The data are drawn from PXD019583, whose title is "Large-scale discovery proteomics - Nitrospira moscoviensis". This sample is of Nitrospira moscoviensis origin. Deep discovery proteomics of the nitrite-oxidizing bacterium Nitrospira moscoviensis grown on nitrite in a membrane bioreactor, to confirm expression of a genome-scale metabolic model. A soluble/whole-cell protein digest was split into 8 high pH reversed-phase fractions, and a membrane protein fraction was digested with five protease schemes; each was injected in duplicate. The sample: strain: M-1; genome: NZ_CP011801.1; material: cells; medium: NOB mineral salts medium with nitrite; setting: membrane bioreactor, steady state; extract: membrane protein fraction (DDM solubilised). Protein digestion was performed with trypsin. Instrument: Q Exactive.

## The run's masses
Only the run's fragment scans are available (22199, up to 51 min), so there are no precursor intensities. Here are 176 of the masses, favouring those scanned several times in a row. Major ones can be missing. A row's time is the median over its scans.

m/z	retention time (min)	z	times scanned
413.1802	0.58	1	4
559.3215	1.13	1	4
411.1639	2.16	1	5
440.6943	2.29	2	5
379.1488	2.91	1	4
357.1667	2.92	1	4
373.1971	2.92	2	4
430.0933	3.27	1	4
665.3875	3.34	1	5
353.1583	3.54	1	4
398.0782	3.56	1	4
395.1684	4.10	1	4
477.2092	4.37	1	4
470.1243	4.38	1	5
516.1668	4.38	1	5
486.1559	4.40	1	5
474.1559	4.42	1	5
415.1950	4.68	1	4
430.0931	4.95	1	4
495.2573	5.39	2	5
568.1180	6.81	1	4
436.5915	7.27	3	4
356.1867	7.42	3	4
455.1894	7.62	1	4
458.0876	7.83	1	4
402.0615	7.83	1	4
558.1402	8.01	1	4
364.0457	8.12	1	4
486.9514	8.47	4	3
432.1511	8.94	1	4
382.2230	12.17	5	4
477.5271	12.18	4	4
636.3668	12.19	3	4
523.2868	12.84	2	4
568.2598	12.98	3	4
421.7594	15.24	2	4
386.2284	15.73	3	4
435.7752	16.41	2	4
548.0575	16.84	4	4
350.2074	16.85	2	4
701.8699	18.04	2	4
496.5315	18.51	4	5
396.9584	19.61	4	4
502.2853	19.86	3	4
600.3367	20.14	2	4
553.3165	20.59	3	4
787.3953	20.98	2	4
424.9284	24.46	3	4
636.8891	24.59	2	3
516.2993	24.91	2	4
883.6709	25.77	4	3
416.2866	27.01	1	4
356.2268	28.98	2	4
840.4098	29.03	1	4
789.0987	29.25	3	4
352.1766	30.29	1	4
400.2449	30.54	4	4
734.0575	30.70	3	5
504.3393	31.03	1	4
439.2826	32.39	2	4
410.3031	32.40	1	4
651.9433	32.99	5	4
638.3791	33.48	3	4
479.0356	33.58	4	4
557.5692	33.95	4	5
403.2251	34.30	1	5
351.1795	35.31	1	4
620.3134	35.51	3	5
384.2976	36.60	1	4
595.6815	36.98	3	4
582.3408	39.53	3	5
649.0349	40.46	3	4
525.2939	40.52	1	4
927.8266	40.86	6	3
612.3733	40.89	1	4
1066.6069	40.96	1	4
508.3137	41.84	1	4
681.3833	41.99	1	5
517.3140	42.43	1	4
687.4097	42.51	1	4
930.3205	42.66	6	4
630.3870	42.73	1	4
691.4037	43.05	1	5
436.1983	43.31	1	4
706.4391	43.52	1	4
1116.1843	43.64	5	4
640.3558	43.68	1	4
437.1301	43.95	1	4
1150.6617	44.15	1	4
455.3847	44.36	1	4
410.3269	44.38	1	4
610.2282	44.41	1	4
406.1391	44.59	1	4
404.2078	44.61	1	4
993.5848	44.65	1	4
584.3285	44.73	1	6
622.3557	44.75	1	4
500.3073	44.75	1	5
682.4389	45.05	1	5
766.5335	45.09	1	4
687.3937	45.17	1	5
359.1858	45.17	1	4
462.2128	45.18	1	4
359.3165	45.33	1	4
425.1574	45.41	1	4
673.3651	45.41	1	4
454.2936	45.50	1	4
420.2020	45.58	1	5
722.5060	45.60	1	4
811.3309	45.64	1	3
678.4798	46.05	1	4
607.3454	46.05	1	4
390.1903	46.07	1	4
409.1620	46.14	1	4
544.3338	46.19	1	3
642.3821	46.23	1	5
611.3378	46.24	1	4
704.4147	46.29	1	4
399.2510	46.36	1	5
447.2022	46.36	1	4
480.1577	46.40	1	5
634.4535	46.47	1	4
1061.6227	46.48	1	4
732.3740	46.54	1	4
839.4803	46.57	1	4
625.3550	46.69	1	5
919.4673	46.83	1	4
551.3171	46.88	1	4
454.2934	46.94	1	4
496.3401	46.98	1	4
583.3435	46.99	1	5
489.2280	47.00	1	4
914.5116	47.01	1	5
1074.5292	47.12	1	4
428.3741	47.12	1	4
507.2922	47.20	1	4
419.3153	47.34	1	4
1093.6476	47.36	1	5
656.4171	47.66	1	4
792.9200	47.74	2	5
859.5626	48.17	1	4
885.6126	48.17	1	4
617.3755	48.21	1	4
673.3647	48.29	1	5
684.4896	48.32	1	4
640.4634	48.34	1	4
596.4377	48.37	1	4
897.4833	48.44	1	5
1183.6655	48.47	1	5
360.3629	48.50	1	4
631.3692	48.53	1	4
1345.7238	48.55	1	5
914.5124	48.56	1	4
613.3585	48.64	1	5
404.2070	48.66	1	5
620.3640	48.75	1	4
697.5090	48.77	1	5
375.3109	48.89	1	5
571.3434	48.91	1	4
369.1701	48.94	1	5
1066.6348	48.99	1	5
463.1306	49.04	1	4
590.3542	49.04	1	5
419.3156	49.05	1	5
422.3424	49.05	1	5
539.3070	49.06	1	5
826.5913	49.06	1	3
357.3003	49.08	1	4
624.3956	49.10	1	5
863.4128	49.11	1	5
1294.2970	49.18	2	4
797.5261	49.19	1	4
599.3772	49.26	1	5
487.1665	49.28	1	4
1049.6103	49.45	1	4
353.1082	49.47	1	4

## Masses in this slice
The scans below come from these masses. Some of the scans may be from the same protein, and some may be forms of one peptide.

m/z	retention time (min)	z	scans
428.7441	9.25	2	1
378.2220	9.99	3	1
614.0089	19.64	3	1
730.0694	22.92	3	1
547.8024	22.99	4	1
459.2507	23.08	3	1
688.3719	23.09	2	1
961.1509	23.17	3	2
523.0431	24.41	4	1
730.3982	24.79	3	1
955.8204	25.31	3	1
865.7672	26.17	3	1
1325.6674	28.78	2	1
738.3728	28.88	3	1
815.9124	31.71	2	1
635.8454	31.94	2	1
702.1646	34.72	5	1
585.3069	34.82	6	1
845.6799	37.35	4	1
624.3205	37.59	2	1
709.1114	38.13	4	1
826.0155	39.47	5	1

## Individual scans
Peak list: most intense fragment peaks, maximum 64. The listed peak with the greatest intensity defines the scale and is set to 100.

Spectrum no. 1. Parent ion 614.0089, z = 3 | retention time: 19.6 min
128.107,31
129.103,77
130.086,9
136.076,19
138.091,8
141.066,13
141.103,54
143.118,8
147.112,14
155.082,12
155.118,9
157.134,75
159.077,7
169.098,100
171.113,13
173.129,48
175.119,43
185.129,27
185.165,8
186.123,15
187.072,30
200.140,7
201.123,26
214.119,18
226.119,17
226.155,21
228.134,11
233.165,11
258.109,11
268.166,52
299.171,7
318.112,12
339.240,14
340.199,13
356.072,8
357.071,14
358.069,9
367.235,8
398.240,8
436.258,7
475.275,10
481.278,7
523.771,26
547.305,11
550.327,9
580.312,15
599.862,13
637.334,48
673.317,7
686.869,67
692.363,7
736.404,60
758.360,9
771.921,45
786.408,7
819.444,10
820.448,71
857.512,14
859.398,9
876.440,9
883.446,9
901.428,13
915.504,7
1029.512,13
Leading candidate: VTPAVVNIAVTGGGEGSRR
Match confidence: 0.99
Alternative assignments: none
Explained peaks:
175.119,y1
475.275,y4
523.771,y11++
580.312,y12++
637.334,y13++
686.869,y14++
736.404,y15++
771.921,y16++
820.448,y17++
547.305,y17+++
201.123,b2
758.360,y8-NH3
859.398,y9-NH3
1029.512,y11-NH3
173.129,a2
268.166,PAV internal
299.171,NIA internal
367.235,PAVV internal
398.240,VNIA internal
481.278,PAVVN internal

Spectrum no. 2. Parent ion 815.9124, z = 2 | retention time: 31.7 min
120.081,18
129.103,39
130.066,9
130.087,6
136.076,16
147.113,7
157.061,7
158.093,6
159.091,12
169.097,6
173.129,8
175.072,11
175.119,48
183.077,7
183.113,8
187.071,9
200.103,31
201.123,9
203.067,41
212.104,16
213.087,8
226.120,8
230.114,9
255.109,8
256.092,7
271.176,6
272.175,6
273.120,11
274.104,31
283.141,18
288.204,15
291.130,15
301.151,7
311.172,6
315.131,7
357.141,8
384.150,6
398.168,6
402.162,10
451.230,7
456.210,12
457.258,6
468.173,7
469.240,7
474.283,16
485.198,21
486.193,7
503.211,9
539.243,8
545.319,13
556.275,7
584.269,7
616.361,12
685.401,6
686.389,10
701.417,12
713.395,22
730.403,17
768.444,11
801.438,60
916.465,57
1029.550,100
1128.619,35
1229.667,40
Leading candidate: SDAQTVLDANAAWLR
Match confidence: 0.99
Alternative assignments: none
Explained peaks:
175.119,y1
288.204,y2
474.283,y3
545.319,y4
616.361,y5
730.403,y6
801.438,y7
916.465,y8
1029.550,y9
1128.619,y10
1229.667,y11
203.067,b2
274.104,b3
402.162,b4
503.211,b5
158.093,y1-NH3
271.176,y2-NH3
457.258,y3-NH3
256.092,b3-H2O
384.150,b4-H2O
485.198,b5-H2O
584.269,b6-H2O
175.072,a2
173.129,TV-CO internal
183.113,TV-H2O internal
187.071,DA internal
200.103,AQ internal
201.123,TV internal
212.104,QT-H2O internal
230.114,QT internal
283.141,AQT-H2O internal
301.151,AQT internal
315.131,DAQ internal
159.091,immonium W

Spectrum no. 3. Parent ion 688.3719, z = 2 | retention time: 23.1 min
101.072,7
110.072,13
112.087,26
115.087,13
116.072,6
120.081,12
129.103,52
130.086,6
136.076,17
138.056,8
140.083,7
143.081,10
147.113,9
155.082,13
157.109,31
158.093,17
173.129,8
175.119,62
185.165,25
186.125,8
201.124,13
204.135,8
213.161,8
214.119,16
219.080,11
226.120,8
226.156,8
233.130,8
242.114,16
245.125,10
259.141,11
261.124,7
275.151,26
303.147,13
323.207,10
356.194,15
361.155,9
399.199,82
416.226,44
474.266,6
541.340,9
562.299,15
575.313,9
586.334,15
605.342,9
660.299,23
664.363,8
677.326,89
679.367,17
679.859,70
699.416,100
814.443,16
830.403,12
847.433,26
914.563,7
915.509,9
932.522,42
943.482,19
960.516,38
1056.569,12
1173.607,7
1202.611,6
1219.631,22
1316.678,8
Leading candidate: RYLEDLGIPGSR
Match confidence: 0.99
Alternative assignments: none
Explained peaks:
175.119,y1
416.226,y4
586.334,y6
699.416,y7
814.443,y8
943.482,y9
1056.569,y10
1219.631,y11
562.299,b4
677.326,b5
847.433,b7
960.516,b8
157.109,y1-H2O
158.093,y1-NH3
245.125,y2-NH3
399.199,y4-NH3
1202.611,y11-NH3
303.147,b2-NH3
660.299,b5-NH3
830.403,b7-NH3
932.522,a8
679.367,prec-H2O++
679.859,prec-NH3++
155.082,PG internal
242.114,PGS internal
112.087,immonium R-NH3
136.076,immonium Y
Another precursor seems to contribute: AAAM(+15.99)VLIITGNVGK/2 at m/z 687.40, with b2 143.081, y1 147.113, y2 204.135, b3 214.119, b4 361.155, y5 474.266, y6 575.313, y9 914.563

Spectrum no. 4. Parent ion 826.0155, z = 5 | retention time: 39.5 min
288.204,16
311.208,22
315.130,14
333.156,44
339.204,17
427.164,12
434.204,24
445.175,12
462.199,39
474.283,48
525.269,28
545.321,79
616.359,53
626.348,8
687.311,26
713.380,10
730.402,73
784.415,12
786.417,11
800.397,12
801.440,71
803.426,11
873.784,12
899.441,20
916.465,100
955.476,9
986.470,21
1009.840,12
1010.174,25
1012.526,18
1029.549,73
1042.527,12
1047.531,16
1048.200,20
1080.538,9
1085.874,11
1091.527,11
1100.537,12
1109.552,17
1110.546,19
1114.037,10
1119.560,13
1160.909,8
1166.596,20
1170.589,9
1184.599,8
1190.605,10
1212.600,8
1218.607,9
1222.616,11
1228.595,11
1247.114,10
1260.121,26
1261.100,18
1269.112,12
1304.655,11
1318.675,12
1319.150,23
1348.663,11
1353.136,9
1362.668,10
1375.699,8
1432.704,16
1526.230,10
Against scan 2, the neutral mass is about 2495.23 Da heavier. Recurring here: that scan's y2, y3, y4, y5, y6, y7, y8 and y9.
Leading candidate: FQGEPAGLADIFFDFDRYHIRSDAQTVLDANAAWLR
Match confidence: 0.90
Alternative assignments: none
Explained peaks:
288.204,y2
474.283,y3
545.321,y4
616.359,y5
730.402,y6
801.440,y7
916.465,y8
1029.549,y9
1009.840,y25+++
1047.531,y26+++
1085.874,y27+++
1109.552,y28+++
333.156,b3
462.199,b4
687.311,b7
800.397,b8
713.380,y6-NH3
784.415,y7-NH3
899.441,y8-NH3
1012.526,y9-NH3
445.175,b4-NH3
1228.595,b12-H2O
434.204,a4
315.130,QGE internal
339.204,PAGL internal
525.269,PAGLAD internal
1010.174,y25+++ 13C

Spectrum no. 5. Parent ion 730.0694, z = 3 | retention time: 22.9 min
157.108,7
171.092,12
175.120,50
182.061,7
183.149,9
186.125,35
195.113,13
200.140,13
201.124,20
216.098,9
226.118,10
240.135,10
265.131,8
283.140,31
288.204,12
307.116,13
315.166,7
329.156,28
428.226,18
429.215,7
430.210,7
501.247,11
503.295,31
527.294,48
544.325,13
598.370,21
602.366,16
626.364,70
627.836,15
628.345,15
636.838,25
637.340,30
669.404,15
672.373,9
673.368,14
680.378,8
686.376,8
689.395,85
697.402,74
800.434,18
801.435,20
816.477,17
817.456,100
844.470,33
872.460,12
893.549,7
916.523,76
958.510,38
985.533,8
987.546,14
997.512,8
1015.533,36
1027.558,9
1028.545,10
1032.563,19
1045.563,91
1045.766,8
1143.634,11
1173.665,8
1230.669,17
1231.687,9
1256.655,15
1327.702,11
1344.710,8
Leading candidate: RGDVVVAFNGKEVQSVSQLR
Match confidence: 0.99
Alternative assignments: none
Explained peaks:
175.120,y1
288.204,y2
503.295,y4
602.366,y5
689.395,y6
817.456,y7
916.523,y8
1045.563,y9
1173.665,y10
1230.669,y11
1344.710,y12
329.156,b3
428.226,b4
527.294,b5
626.364,b6
697.402,b7
844.470,b8
958.510,b9
1015.533,b10
1143.634,b11
636.838,b12++
686.376,b13++
157.108,y1-H2O
672.373,y6-NH3
800.434,y7-NH3
1027.558,y9-H2O
1028.545,y9-NH3
1327.702,y12-NH3
680.378,b7-NH3
997.512,b10-H2O
627.836,b12-H2O++
598.370,a6
669.404,a7
816.477,a8
987.546,a10
186.125,GK internal
216.098,QS internal
315.166,GKE internal
637.340,b12++ 13C

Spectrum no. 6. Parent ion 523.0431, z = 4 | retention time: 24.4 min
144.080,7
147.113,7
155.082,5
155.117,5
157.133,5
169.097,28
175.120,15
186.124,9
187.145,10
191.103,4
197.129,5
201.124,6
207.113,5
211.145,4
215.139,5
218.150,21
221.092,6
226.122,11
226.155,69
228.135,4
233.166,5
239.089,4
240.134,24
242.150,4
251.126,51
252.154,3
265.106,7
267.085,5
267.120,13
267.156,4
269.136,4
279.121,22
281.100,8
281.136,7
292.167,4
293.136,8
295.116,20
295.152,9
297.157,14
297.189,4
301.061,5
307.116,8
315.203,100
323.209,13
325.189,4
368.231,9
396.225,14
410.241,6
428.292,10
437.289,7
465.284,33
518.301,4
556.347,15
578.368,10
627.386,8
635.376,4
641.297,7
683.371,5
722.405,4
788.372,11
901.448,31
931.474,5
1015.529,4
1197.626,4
Leading candidate: YGYKEFLPKPAAPAGAIPKA
Match confidence: 0.99
Alternative assignments: none
Explained peaks:
218.150,y2
315.203,y3
428.292,y4
556.347,y6
627.386,y7
221.092,b2
641.297,b5
788.372,b6
901.448,b7
683.371,b12++
201.124,y2-NH3
226.122,PAG internal
240.134,PAA internal
242.150,GAI internal
297.157,APAG internal
323.209,PKP internal
368.231,KPAA internal
410.241,PAGAI internal
465.284,PKPAA internal
518.301,KEFL internal

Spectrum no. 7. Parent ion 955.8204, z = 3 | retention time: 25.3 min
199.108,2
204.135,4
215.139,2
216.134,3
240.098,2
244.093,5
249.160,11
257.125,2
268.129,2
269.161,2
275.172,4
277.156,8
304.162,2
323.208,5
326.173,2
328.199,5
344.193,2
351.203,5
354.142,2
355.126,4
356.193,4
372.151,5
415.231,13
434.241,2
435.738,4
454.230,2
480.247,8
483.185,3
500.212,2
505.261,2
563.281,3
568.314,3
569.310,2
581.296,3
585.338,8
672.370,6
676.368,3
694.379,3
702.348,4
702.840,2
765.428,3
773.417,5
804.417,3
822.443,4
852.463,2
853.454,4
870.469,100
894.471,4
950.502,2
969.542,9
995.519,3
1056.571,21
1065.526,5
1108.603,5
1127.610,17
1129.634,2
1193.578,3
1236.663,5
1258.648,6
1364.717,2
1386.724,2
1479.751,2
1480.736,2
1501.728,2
Leading candidate: SKAGAPGPVETIQQDQMASVPTSPAIER
Match confidence: 0.99
Alternative assignments: none
Explained peaks:
304.162,y2
585.338,y5
672.370,y6
773.417,y7
870.469,y8
435.738,y8++
969.542,y9
1056.571,y10
1127.610,y11
1258.648,y12
1501.728,y14
216.134,b2
344.193,b4
415.231,b5
569.310,b7
765.428,b9
894.471,b10
995.519,b11
1108.603,b12
1236.663,b13
1364.717,b14
1479.751,b15
568.314,y5-NH3
852.463,y8-H2O
199.108,b2-NH3
269.161,b3-H2O
215.139,TI internal
244.093,QD internal
257.125,QQ internal
326.173,PVE internal
328.199,KAGA internal
351.203,PGPV internal
372.151,QQD internal
454.230,PTSPA internal
480.247,PGPVE internal
500.212,QQDQ internal
581.296,PGPVET internal

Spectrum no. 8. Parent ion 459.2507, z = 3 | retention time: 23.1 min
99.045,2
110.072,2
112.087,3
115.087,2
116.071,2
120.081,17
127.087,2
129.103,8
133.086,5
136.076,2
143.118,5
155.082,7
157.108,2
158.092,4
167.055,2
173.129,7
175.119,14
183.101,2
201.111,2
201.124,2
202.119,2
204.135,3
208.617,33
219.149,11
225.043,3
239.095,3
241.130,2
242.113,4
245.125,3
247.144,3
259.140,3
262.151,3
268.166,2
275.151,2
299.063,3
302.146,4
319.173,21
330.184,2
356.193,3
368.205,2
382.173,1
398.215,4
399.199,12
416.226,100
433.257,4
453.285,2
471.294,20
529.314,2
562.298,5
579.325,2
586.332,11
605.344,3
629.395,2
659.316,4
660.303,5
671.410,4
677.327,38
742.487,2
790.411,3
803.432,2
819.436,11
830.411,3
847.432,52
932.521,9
Same neutral mass as scan 3, in a different charge state and at about the same time. Recurring here: scan 3's b4, b5, b7, y1, y4 and y6.
Leading candidate: RYLEDLGIPGSR
Match confidence: 0.99
Alternative assignments: none
Explained peaks:
175.119,y1
262.151,y2
319.173,y3
416.226,y4
208.617,y4++
529.314,y5
586.332,y6
433.257,b3
562.298,b4
677.327,b5
790.411,b6
847.432,b7
157.108,y1-H2O
158.092,y1-NH3
245.125,y2-NH3
302.146,y3-NH3
398.215,y4-H2O
399.199,y4-NH3
659.316,b5-H2O
660.303,b5-NH3
830.411,b7-NH3
819.436,a7
127.087,PG-CO internal
155.082,PG internal
242.113,PGS internal
268.166,GIP internal
112.087,immonium R-NH3
136.076,immonium Y

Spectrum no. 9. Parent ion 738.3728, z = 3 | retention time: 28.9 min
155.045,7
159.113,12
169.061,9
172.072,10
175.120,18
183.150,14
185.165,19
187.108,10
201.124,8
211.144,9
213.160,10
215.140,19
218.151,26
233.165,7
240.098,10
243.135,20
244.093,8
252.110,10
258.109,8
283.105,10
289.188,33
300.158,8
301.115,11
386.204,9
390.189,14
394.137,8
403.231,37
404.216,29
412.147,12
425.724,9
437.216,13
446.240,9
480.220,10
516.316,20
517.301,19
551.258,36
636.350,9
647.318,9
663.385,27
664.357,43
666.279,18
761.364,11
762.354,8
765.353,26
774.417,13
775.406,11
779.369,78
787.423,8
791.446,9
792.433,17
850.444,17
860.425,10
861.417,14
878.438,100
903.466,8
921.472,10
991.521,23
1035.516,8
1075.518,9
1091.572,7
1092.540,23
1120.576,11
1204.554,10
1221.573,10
Leading candidate: not identified
Several fragments fit a peptide of similar m/z: LGEHNIDVLEGNEQFINAAK/3 at m/z 737.71, with y2 218.151, y3 289.188, b3 300.158, y4 403.231, b4 437.216, y5 516.316, b5 551.258, y6 663.385, b7 779.369, y7 791.446, b8 878.438, b9 991.521

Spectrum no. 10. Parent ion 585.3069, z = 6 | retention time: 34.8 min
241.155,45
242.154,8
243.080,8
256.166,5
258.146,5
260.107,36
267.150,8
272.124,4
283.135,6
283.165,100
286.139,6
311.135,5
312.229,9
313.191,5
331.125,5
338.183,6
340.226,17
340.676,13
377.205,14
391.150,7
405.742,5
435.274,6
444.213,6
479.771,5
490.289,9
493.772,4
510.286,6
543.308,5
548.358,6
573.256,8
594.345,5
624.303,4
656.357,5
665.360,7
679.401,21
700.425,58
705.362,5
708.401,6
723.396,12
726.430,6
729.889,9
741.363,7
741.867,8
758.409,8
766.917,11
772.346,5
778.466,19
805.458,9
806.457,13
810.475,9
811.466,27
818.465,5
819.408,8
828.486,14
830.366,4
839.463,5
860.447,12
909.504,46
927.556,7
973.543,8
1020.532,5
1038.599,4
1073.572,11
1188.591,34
Leading candidate: FGDKPKDVVVMAGDGGTADIGFQQVLHSWFRK picked at isotope +1
Match confidence: 0.60
Alternative assignments: none
Explained peaks:
723.396,y5
860.447,y6
973.543,y7
766.917,y12++
493.772,b9++
543.308,b10++
656.357,y10-NH3++
729.889,y11-NH3++
758.409,y12-NH3++

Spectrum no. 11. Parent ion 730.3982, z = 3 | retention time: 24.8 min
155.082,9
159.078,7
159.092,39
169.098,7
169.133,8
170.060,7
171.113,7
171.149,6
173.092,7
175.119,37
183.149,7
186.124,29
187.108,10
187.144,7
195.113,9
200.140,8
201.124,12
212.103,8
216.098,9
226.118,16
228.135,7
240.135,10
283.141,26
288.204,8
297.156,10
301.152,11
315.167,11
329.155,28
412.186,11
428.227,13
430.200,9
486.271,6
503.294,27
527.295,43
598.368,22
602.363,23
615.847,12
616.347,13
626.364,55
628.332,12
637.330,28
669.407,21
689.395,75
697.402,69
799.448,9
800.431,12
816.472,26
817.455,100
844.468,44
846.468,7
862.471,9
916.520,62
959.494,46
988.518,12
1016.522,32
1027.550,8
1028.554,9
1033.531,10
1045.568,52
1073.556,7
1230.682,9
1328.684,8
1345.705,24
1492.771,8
Relative to scan 5, this peptide measures about 0.99 Da heavier. Shared peaks include that scan's y2, y4, y5, y6, y7, y8, y9 and y11. Moved by the same mass, divided by the ion's charge: that scan's b9 to 959.494, b10 to 1016.522, b12++ to 637.330, y12 to 1345.705.
Leading candidate: RGDVVVAFN(+0.98)GKEVQSVSQLR
Match confidence: 0.99
Alternative assignments: none
Explained peaks:
175.119,y1
288.204,y2
503.294,y4
602.363,y5
689.395,y6
817.455,y7
916.520,y8
1045.568,y9
1230.682,y11
615.847,y11++
1345.705,y12
1492.771,y13
988.518,y18++
329.155,b3
428.227,b4
527.295,b5
626.364,b6
697.402,b7
844.468,b8
959.494,b9
1016.522,b10
637.330,b12++
486.271,y4-NH3
799.448,y7-H2O
800.431,y7-NH3
1027.550,y9-H2O
1328.684,y12-NH3
628.332,b12-H2O++
598.368,a6
669.407,a7
816.472,a8
169.098,SV-H2O internal
171.113,VA internal
186.124,GK internal
187.108,SV internal
200.140,VQ-CO internal
216.098,QS internal
228.135,VQ internal
297.156,GKE-H2O internal
301.152,N(+0.98)GK internal
315.167,GKE internal
616.347,y11++ 13C
1028.554,y9-H2O 13C

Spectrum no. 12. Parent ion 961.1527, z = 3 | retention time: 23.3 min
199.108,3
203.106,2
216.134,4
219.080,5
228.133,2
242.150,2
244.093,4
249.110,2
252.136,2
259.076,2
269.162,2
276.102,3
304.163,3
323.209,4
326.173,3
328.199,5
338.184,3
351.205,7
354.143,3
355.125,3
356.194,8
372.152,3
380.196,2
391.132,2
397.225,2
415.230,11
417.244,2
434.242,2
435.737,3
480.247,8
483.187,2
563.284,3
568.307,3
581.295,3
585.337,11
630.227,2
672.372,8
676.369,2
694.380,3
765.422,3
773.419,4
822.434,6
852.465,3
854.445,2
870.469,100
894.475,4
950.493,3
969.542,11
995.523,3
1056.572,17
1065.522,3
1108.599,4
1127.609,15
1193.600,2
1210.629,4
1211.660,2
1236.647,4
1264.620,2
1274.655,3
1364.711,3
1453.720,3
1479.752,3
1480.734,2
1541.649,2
Compared with scan 7, the neutral mass is about 16.00 Da heavier. The peaks in common include that scan's y5, y6, y7, y8, y8++, y9, y10 and y11. Shifted by that mass: scan 7's y12 to 1274.655.
Leading candidate: SKAGAPGPVETIQQDQM(+15.99)ASVPTSPAIER
Match confidence: 0.99
Alternative assignments: none
Explained peaks:
304.163,y2
417.244,y3
585.337,y5
672.372,y6
773.419,y7
870.469,y8
435.737,y8++
969.542,y9
1056.572,y10
1127.609,y11
1274.655,y12
216.134,b2
415.230,b5
765.422,b9
894.475,b10
995.523,b11
1108.599,b12
1236.647,b13
1364.711,b14
1479.752,b15
568.307,y5-NH3
852.465,y8-H2O
199.108,b2-NH3
269.162,b3-H2O
397.225,b5-H2O
219.080,M(+15.99)A internal
242.150,IQ internal
244.093,QD internal
252.136,PGP internal
276.102,QM(+15.99) internal
326.173,PVE internal
328.199,KAGA internal
351.205,PGPV internal
372.152,QQD internal
391.132,DQM(+15.99) internal
480.247,PGPVE internal
581.295,PGPVET internal

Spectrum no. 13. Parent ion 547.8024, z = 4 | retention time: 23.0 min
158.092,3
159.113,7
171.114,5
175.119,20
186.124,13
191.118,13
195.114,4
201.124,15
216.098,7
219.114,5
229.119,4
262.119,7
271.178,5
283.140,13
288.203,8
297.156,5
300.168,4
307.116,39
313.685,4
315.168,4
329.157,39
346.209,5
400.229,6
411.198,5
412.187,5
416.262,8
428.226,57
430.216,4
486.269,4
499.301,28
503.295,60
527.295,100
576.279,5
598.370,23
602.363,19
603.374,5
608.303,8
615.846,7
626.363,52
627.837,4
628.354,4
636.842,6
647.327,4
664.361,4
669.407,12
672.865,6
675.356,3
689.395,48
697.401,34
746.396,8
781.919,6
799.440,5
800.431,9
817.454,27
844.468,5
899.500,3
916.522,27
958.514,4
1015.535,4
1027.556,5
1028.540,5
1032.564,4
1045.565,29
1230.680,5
Same neutral mass as scan 5, at another charge and at about the same time. The peaks in common include scan 5's y2, y4, y5, y6, y7, y8, y9 and y11.
Leading candidate: RGDVVVAFNGKEVQSVSQLR
Match confidence: 0.99
Alternative assignments: none
Explained peaks:
175.119,y1
288.203,y2
416.262,y3
503.295,y4
602.363,y5
689.395,y6
817.454,y7
916.522,y8
1045.565,y9
1230.680,y11
615.846,y11++
672.865,y12++
746.396,y13++
781.919,y14++
329.157,b3
428.226,b4
527.295,b5
626.363,b6
313.685,b6++
697.401,b7
844.468,b8
958.514,b9
1015.535,b10
636.842,b12++
158.092,y1-NH3
271.178,y2-NH3
486.269,y4-NH3
799.440,y7-H2O
800.431,y7-NH3
400.229,y7-H2O++
899.500,y8-NH3
1027.556,y9-H2O
1028.540,y9-NH3
411.198,b4-NH3
627.837,b12-H2O++
499.301,a5
598.370,a6
669.407,a7
171.114,VA internal
186.124,GK internal
191.118,AF-CO internal
201.124,EV-CO internal
216.098,QS internal
219.114,AF internal
229.119,EV internal
262.119,FN internal
297.156,GKE-H2O internal
300.168,NGK internal
315.168,GKE internal

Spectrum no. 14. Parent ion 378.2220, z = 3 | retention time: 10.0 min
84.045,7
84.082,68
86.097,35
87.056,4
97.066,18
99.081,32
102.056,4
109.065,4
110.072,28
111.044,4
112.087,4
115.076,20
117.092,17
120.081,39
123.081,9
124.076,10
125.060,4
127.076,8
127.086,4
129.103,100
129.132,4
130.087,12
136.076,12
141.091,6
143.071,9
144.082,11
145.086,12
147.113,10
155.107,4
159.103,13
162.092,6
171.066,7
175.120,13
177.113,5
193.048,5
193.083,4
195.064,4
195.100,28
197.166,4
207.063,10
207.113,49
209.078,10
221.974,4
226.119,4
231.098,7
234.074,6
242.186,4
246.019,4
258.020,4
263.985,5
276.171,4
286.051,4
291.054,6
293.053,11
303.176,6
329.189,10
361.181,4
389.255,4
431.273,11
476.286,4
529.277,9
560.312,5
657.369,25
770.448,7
Leading candidate: SFKLPEQRK
Match confidence: 0.99
Alternative assignments: none
Explained peaks:
147.113,y1
431.273,y3
560.312,y4
657.369,y5
329.189,y5++
770.448,y6
476.286,b4
129.103,y1-H2O
130.087,y1-NH3
207.113,a2
389.255,FKL internal
84.045,immonium E-H2O
84.082,immonium K-NH3
86.097,immonium L/I
102.056,immonium E
112.087,immonium R-NH3
120.081,immonium F

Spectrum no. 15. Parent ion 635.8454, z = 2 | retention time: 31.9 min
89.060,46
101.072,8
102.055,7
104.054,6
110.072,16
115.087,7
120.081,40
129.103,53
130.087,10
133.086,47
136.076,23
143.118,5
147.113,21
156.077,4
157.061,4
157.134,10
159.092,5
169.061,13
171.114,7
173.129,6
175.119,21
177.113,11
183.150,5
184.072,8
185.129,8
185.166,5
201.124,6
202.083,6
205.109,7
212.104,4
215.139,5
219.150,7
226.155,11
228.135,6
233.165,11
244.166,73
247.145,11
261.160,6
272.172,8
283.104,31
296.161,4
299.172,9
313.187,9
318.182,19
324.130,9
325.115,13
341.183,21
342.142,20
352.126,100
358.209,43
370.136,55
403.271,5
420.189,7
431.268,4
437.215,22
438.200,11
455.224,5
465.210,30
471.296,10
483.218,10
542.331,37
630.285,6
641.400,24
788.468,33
Leading candidate: (-17.03)-QGNSLFVAINPK
Match confidence: 0.99
Alternative assignments: none
Explained peaks:
147.113,y1
244.166,y2
358.209,y3
471.296,y4
542.331,y5
641.400,y6
788.468,y7
169.061,b2
283.104,b3
370.136,b4
483.218,b5
630.285,b6
129.103,y1-H2O
130.087,y1-NH3
226.155,y2-H2O
341.183,y3-NH3
352.126,b4-H2O
465.210,b5-H2O
342.142,a4
455.224,a5
143.118,VA-CO internal
157.134,AI-CO internal
171.114,VA internal
173.129,SL-CO internal
184.072,NS-H2O internal
185.129,AI internal
201.124,SL internal
202.083,NS internal
212.104,NP internal
219.150,FV-CO internal
228.135,IN internal
233.165,LF-CO internal
247.145,FV internal
261.160,LF internal
299.172,AIN internal
318.182,FVA internal
431.268,LFVA internal
101.072,immonium Q
120.081,immonium F

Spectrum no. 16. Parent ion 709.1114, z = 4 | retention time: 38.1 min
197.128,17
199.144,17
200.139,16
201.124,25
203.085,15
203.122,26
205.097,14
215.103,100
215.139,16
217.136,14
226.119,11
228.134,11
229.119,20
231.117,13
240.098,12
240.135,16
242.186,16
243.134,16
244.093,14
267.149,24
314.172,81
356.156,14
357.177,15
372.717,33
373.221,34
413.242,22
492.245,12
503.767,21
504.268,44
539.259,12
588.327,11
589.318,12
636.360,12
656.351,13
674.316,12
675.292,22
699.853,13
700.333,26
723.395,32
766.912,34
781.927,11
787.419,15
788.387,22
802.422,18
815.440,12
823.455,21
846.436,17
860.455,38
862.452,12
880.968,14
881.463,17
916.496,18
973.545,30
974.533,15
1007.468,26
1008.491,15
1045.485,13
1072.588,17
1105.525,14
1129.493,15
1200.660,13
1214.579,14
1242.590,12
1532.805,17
Leading candidate: DVVVMAGDGGTADIGFQQVLHSWFRK
Match confidence: 0.99
Alternative assignments: none
Explained peaks:
636.360,y4
723.395,y5
860.455,y6
973.545,y7
1072.588,y8
1200.660,y9
1532.805,y12
766.912,y12++
823.455,y13++
880.968,y14++
916.496,y15++
215.103,b2
314.172,b3
413.242,b4
217.136,y3-NH3++
656.351,y10-NH3++
244.093,AGD internal
357.177,ADIG internal
881.463,y14++ 13C

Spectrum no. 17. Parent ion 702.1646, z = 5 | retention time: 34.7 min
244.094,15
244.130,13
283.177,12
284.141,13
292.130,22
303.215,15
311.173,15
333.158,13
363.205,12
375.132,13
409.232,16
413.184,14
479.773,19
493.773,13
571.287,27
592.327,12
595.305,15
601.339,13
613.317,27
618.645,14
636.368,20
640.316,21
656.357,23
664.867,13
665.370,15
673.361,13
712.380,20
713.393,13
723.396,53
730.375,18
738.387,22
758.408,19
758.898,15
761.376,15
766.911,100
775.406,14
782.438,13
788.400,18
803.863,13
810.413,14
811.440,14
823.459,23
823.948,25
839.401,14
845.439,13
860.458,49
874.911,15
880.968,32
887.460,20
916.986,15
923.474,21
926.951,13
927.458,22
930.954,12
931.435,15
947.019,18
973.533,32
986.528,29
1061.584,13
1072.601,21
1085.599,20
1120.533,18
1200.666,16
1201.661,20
Leading candidate: FGDKPKDVVVMAGDGGTADIGFQQVLHSWFRK picked at isotope +1
Match confidence: 0.99
Alternative assignments: none
Explained peaks:
303.215,y2
636.368,y4
723.396,y5
860.458,y6
973.533,y7
1072.601,y8
1200.666,y9
664.867,y10++
738.387,y11++
766.911,y12++
823.459,y13++
880.968,y14++
673.361,b6
788.400,b7
887.460,b8
986.528,b9
493.773,b9++
1085.599,b10
730.375,b14++
930.954,b19++
592.327,y9-NH3++
656.357,y10-NH3++
758.408,y12-NH3++
292.130,a3
244.094,AGD internal
244.130,DK internal
333.158,GFQ internal
375.132,MAGD internal
665.370,y10++ 13C
1201.661,y9 13C

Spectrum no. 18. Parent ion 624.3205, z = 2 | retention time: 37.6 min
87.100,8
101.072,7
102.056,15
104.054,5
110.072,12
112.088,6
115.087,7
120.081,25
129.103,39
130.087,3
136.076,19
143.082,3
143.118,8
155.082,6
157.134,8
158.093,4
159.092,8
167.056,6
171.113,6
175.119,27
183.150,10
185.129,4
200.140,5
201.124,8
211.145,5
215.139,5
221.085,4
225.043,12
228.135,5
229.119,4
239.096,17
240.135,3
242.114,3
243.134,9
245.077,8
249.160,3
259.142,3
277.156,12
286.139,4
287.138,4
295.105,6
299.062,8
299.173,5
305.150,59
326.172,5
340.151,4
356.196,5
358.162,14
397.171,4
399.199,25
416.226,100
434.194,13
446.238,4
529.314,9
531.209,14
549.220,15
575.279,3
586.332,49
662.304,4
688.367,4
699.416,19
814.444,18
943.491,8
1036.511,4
Compared with scan 3, this peptide measures about 128.10 Da lighter. The peaks in common include scan 3's y1, y4, y6, y7, y8 and y9. Moved by the same mass: that scan's b4 to 434.194 (b3 here), b5 to 549.220 (b4 here).
Leading candidate: (+27.99)-YLEDLGIPGSR
Match confidence: 0.85
Alternative assignments: none
Explained peaks:
175.119,y1
416.226,y4
529.314,y5
586.332,y6
699.416,y7
814.444,y8
943.491,y9
305.150,b2
434.194,b3
549.220,b4
662.304,b5
158.093,y1-NH3
399.199,y4-NH3
287.138,b2-H2O
531.209,b4-H2O
277.156,a2
143.118,LG-CO internal
155.082,PG internal
171.113,LG internal
183.150,IP-CO internal
201.124,DL-CO internal
211.145,IP internal
215.139,LE-CO internal
229.119,DL internal
242.114,PGS internal
243.134,LE internal
245.077,ED internal
286.139,DLG internal
340.151,LED-H2O internal
358.162,LED internal
102.056,immonium E
112.088,immonium R-NH3
136.076,immonium Y

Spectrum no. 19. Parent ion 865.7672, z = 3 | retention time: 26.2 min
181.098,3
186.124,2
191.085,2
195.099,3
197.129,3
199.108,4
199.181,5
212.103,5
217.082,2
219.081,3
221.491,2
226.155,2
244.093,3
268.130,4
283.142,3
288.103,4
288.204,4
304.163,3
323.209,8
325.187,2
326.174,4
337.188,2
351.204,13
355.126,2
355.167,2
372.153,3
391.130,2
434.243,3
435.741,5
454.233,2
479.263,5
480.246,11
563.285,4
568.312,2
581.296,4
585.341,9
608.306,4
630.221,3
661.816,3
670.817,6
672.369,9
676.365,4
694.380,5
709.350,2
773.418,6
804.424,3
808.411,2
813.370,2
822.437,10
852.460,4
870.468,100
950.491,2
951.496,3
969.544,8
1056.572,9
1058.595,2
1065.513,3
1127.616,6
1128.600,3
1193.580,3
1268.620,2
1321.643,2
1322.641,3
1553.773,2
Relative to scan 12, the neutral mass is about 286.16 Da lighter. Shared peaks include that scan's y5, y6, y7, y8, y8++, y9, y10 and y11. Moved by the same mass: scan 12's b9 to 479.263 (b6 here), b10 to 608.306 (b7 here), b11 to 709.350 (b8 here), b12 to 822.437 (b9 here), b13 to 950.491 (b10 here).
Leading candidate: GAPGPVETIQQDQM(+15.99)ASVPTSPAIER
Match confidence: 0.99
Alternative assignments: none
Explained peaks:
304.163,y2
585.341,y5
672.369,y6
773.418,y7
870.468,y8
435.741,y8++
969.544,y9
1056.572,y10
1127.616,y11
283.142,b4
479.263,b6
608.306,b7
709.350,b8
822.437,b9
950.491,b10
1193.580,b12
1321.643,b13
568.312,y5-NH3
852.460,y8-H2O
804.424,b9-H2O
181.098,PT-H2O internal
191.085,M(+15.99)A-CO internal
197.129,PV internal
199.108,PT internal
219.081,M(+15.99)A internal
244.093,QD internal
326.174,PVE internal
351.204,PGPV internal
372.153,QQD internal
391.130,DQM(+15.99) internal
454.233,PTSPA internal
480.246,PGPVE internal
581.296,PGPVET internal
951.496,b10 13C
1322.641,b13 13C

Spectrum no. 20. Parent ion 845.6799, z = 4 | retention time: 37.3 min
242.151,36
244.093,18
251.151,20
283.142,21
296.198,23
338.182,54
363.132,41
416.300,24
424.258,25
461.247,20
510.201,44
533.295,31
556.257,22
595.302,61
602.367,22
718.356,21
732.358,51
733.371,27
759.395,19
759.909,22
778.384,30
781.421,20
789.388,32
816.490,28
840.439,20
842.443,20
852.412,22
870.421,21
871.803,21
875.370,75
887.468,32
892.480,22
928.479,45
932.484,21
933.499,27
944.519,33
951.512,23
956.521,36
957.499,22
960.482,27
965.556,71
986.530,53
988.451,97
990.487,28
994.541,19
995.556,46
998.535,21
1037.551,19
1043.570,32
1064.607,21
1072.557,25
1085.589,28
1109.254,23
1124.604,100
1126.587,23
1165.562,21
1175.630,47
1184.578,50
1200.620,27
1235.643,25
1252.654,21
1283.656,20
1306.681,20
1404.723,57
Leading candidate: FGDKPKDVVVMAGDGGTADIGFQQVLHSWFR picked at isotope +2
Match confidence: 0.90
Alternative assignments: none
Explained peaks:
595.302,y4
732.358,y5
944.519,y7
1072.557,y8
1200.620,y9
1404.723,y11
759.395,y12++
887.468,b8
986.530,b9
1085.589,b10
928.479,b27+++
870.421,b8-NH3
778.384,b16-H2O++
244.093,AGD internal
338.182,LHS internal

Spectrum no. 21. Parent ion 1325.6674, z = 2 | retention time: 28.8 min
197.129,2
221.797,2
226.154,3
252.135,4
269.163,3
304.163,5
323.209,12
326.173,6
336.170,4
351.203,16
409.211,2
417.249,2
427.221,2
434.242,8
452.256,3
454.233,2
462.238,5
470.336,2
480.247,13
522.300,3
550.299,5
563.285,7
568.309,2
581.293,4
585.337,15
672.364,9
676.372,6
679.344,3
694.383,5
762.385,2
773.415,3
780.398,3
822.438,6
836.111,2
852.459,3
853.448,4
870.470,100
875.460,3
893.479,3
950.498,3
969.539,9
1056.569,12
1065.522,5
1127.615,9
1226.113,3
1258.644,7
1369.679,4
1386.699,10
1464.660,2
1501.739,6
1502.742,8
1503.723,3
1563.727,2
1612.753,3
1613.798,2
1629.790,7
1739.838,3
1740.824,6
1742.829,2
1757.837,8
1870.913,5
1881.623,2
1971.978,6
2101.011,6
Against scan 7, the neutral mass is about 215.12 Da lighter. Recurring here: scan 7's y6, y7, y8, y9, y10, y11, y12 and y14. Shifted by that mass: that scan's b9 to 550.299 (b7 here), b10 to 679.344 (b8 here), b11 to 780.398 (b9 here), b12 to 893.479 (b10 here).
Leading candidate: AGAPGPVETIQQDQMASVPTSPAIER
Match confidence: 0.99
Alternative assignments: none
Explained peaks:
304.163,y2
417.249,y3
585.337,y5
672.364,y6
773.415,y7
870.470,y8
969.539,y9
1056.569,y10
1127.615,y11
1258.644,y12
1386.699,y13
1501.739,y14
1629.790,y15
1757.837,y16
1870.913,y17
1971.978,y18
2101.011,y19
1226.113,y23++
550.299,b7
679.344,b8
780.398,b9
893.479,b10
568.309,y5-NH3
852.459,y8-H2O
853.448,y8-NH3
1369.679,y13-NH3
1612.753,y15-NH3
1739.838,y16-H2O
1740.824,y16-NH3
336.170,b5-H2O
762.385,b9-H2O
875.460,b10-H2O
197.129,PV internal
252.135,PGP internal
326.173,PVE internal
351.203,PGPV internal
427.221,PVET internal
454.233,PTSPA internal
480.247,PGPVE internal
581.293,PGPVET internal
1502.742,y14 13C

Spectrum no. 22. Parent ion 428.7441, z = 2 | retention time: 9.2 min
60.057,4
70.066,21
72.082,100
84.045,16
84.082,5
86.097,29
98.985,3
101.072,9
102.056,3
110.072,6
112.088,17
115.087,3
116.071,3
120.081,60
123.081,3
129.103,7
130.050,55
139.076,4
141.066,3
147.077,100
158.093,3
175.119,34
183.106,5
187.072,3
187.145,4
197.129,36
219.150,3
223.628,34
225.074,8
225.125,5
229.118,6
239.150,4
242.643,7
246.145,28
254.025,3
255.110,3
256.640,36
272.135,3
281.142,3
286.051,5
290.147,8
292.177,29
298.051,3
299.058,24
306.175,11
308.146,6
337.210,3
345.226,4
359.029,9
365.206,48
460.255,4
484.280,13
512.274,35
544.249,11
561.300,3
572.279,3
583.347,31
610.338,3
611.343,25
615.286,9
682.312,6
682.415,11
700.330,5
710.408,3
Leading candidate: RAHFVVQ
Match confidence: 0.90
Alternative assignments: none
Explained peaks:
147.077,y1
246.145,y2
365.206,b3
512.274,b4
256.640,b4++
611.343,b5
306.175,b5++
710.408,b6
130.050,y1-NH3
229.118,y2-NH3
337.210,a3
484.280,a4
583.347,a5
682.415,a6
72.082,immonium V
84.045,immonium Q-NH3
101.072,immonium Q
110.072,immonium H
112.088,immonium R-NH3
120.081,immonium F

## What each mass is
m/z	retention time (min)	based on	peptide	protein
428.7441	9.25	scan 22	RAHFVVQ	pal
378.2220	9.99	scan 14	SFKLPEQRK	htrA
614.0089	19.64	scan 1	VTPAVVNIAVTGGGEGSRR	htrA
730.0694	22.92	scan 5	RGDVVVAFNGKEVQSVSQLR	htrA
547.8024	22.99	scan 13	RGDVVVAFNGKEVQSVSQLR	htrA
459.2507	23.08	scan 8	RYLEDLGIPGSR	pal
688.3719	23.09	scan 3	RYLEDLGIPGSR	pal
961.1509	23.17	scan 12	SKAGAPGPVETIQQDQM(+15.99)ASVPTSPAIER	pal
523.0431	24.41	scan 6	YGYKEFLPKPAAPAGAIPKA	forB
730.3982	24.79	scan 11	RGDVVVAFN(+0.98)GKEVQSVSQLR	htrA
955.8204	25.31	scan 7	SKAGAPGPVETIQQDQMASVPTSPAIER	pal
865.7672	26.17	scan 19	GAPGPVETIQQDQM(+15.99)ASVPTSPAIER	pal
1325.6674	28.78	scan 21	AGAPGPVETIQQDQMASVPTSPAIER	pal
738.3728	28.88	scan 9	not assigned	-
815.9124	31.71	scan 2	SDAQTVLDANAAWLR	pal
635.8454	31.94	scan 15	(-17.03)-QGNSLFVAINPK	htrA
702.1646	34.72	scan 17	FGDKPKDVVVMAGDGGTADIGFQQVLHSWFRK picked at isotope +1	forB
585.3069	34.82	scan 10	FGDKPKDVVVMAGDGGTADIGFQQVLHSWFRK picked at isotope +1 (uncertain)	forB, if the peptide is right
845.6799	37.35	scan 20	FGDKPKDVVVMAGDGGTADIGFQQVLHSWFR picked at isotope +2	forB
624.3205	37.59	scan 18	(+27.99)-YLEDLGIPGSR	pal
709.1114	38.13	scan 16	DVVVMAGDGGTADIGFQQVLHSWFRK	forB
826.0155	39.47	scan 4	FQGEPAGLADIFFDFDRYHIRSDAQTVLDANAAWLR	pal

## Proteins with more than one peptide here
- Scans 1, 5, 11, 13, 14 and 15: 4 peptides of Putative periplasmic serine endoprotease DegP-like (htrA, A0A0K2GGK4). These scans cover residues 52-70, 305-313, 333-352 and 493-504 of its 504 residues.
- Scans 2, 3, 4, 7, 8, 12, 18, 19, 21 and 22: 8 peptides of Peptidoglycan-associated lipoprotein (pal, A0A0K2GHI1). These scans cover residues 43-70, 120-155, 190-201 and 227-233 of its 233 residues.
- Scans 6, 16, 17 and 20: 4 peptides of 2-oxoacid:ferredoxin oxidoreductase, beta subunit (forB, A0A0K2G8D4). These scans cover residues 116-147 and 280-299 of its 299 residues. Scan 10 may belong here too.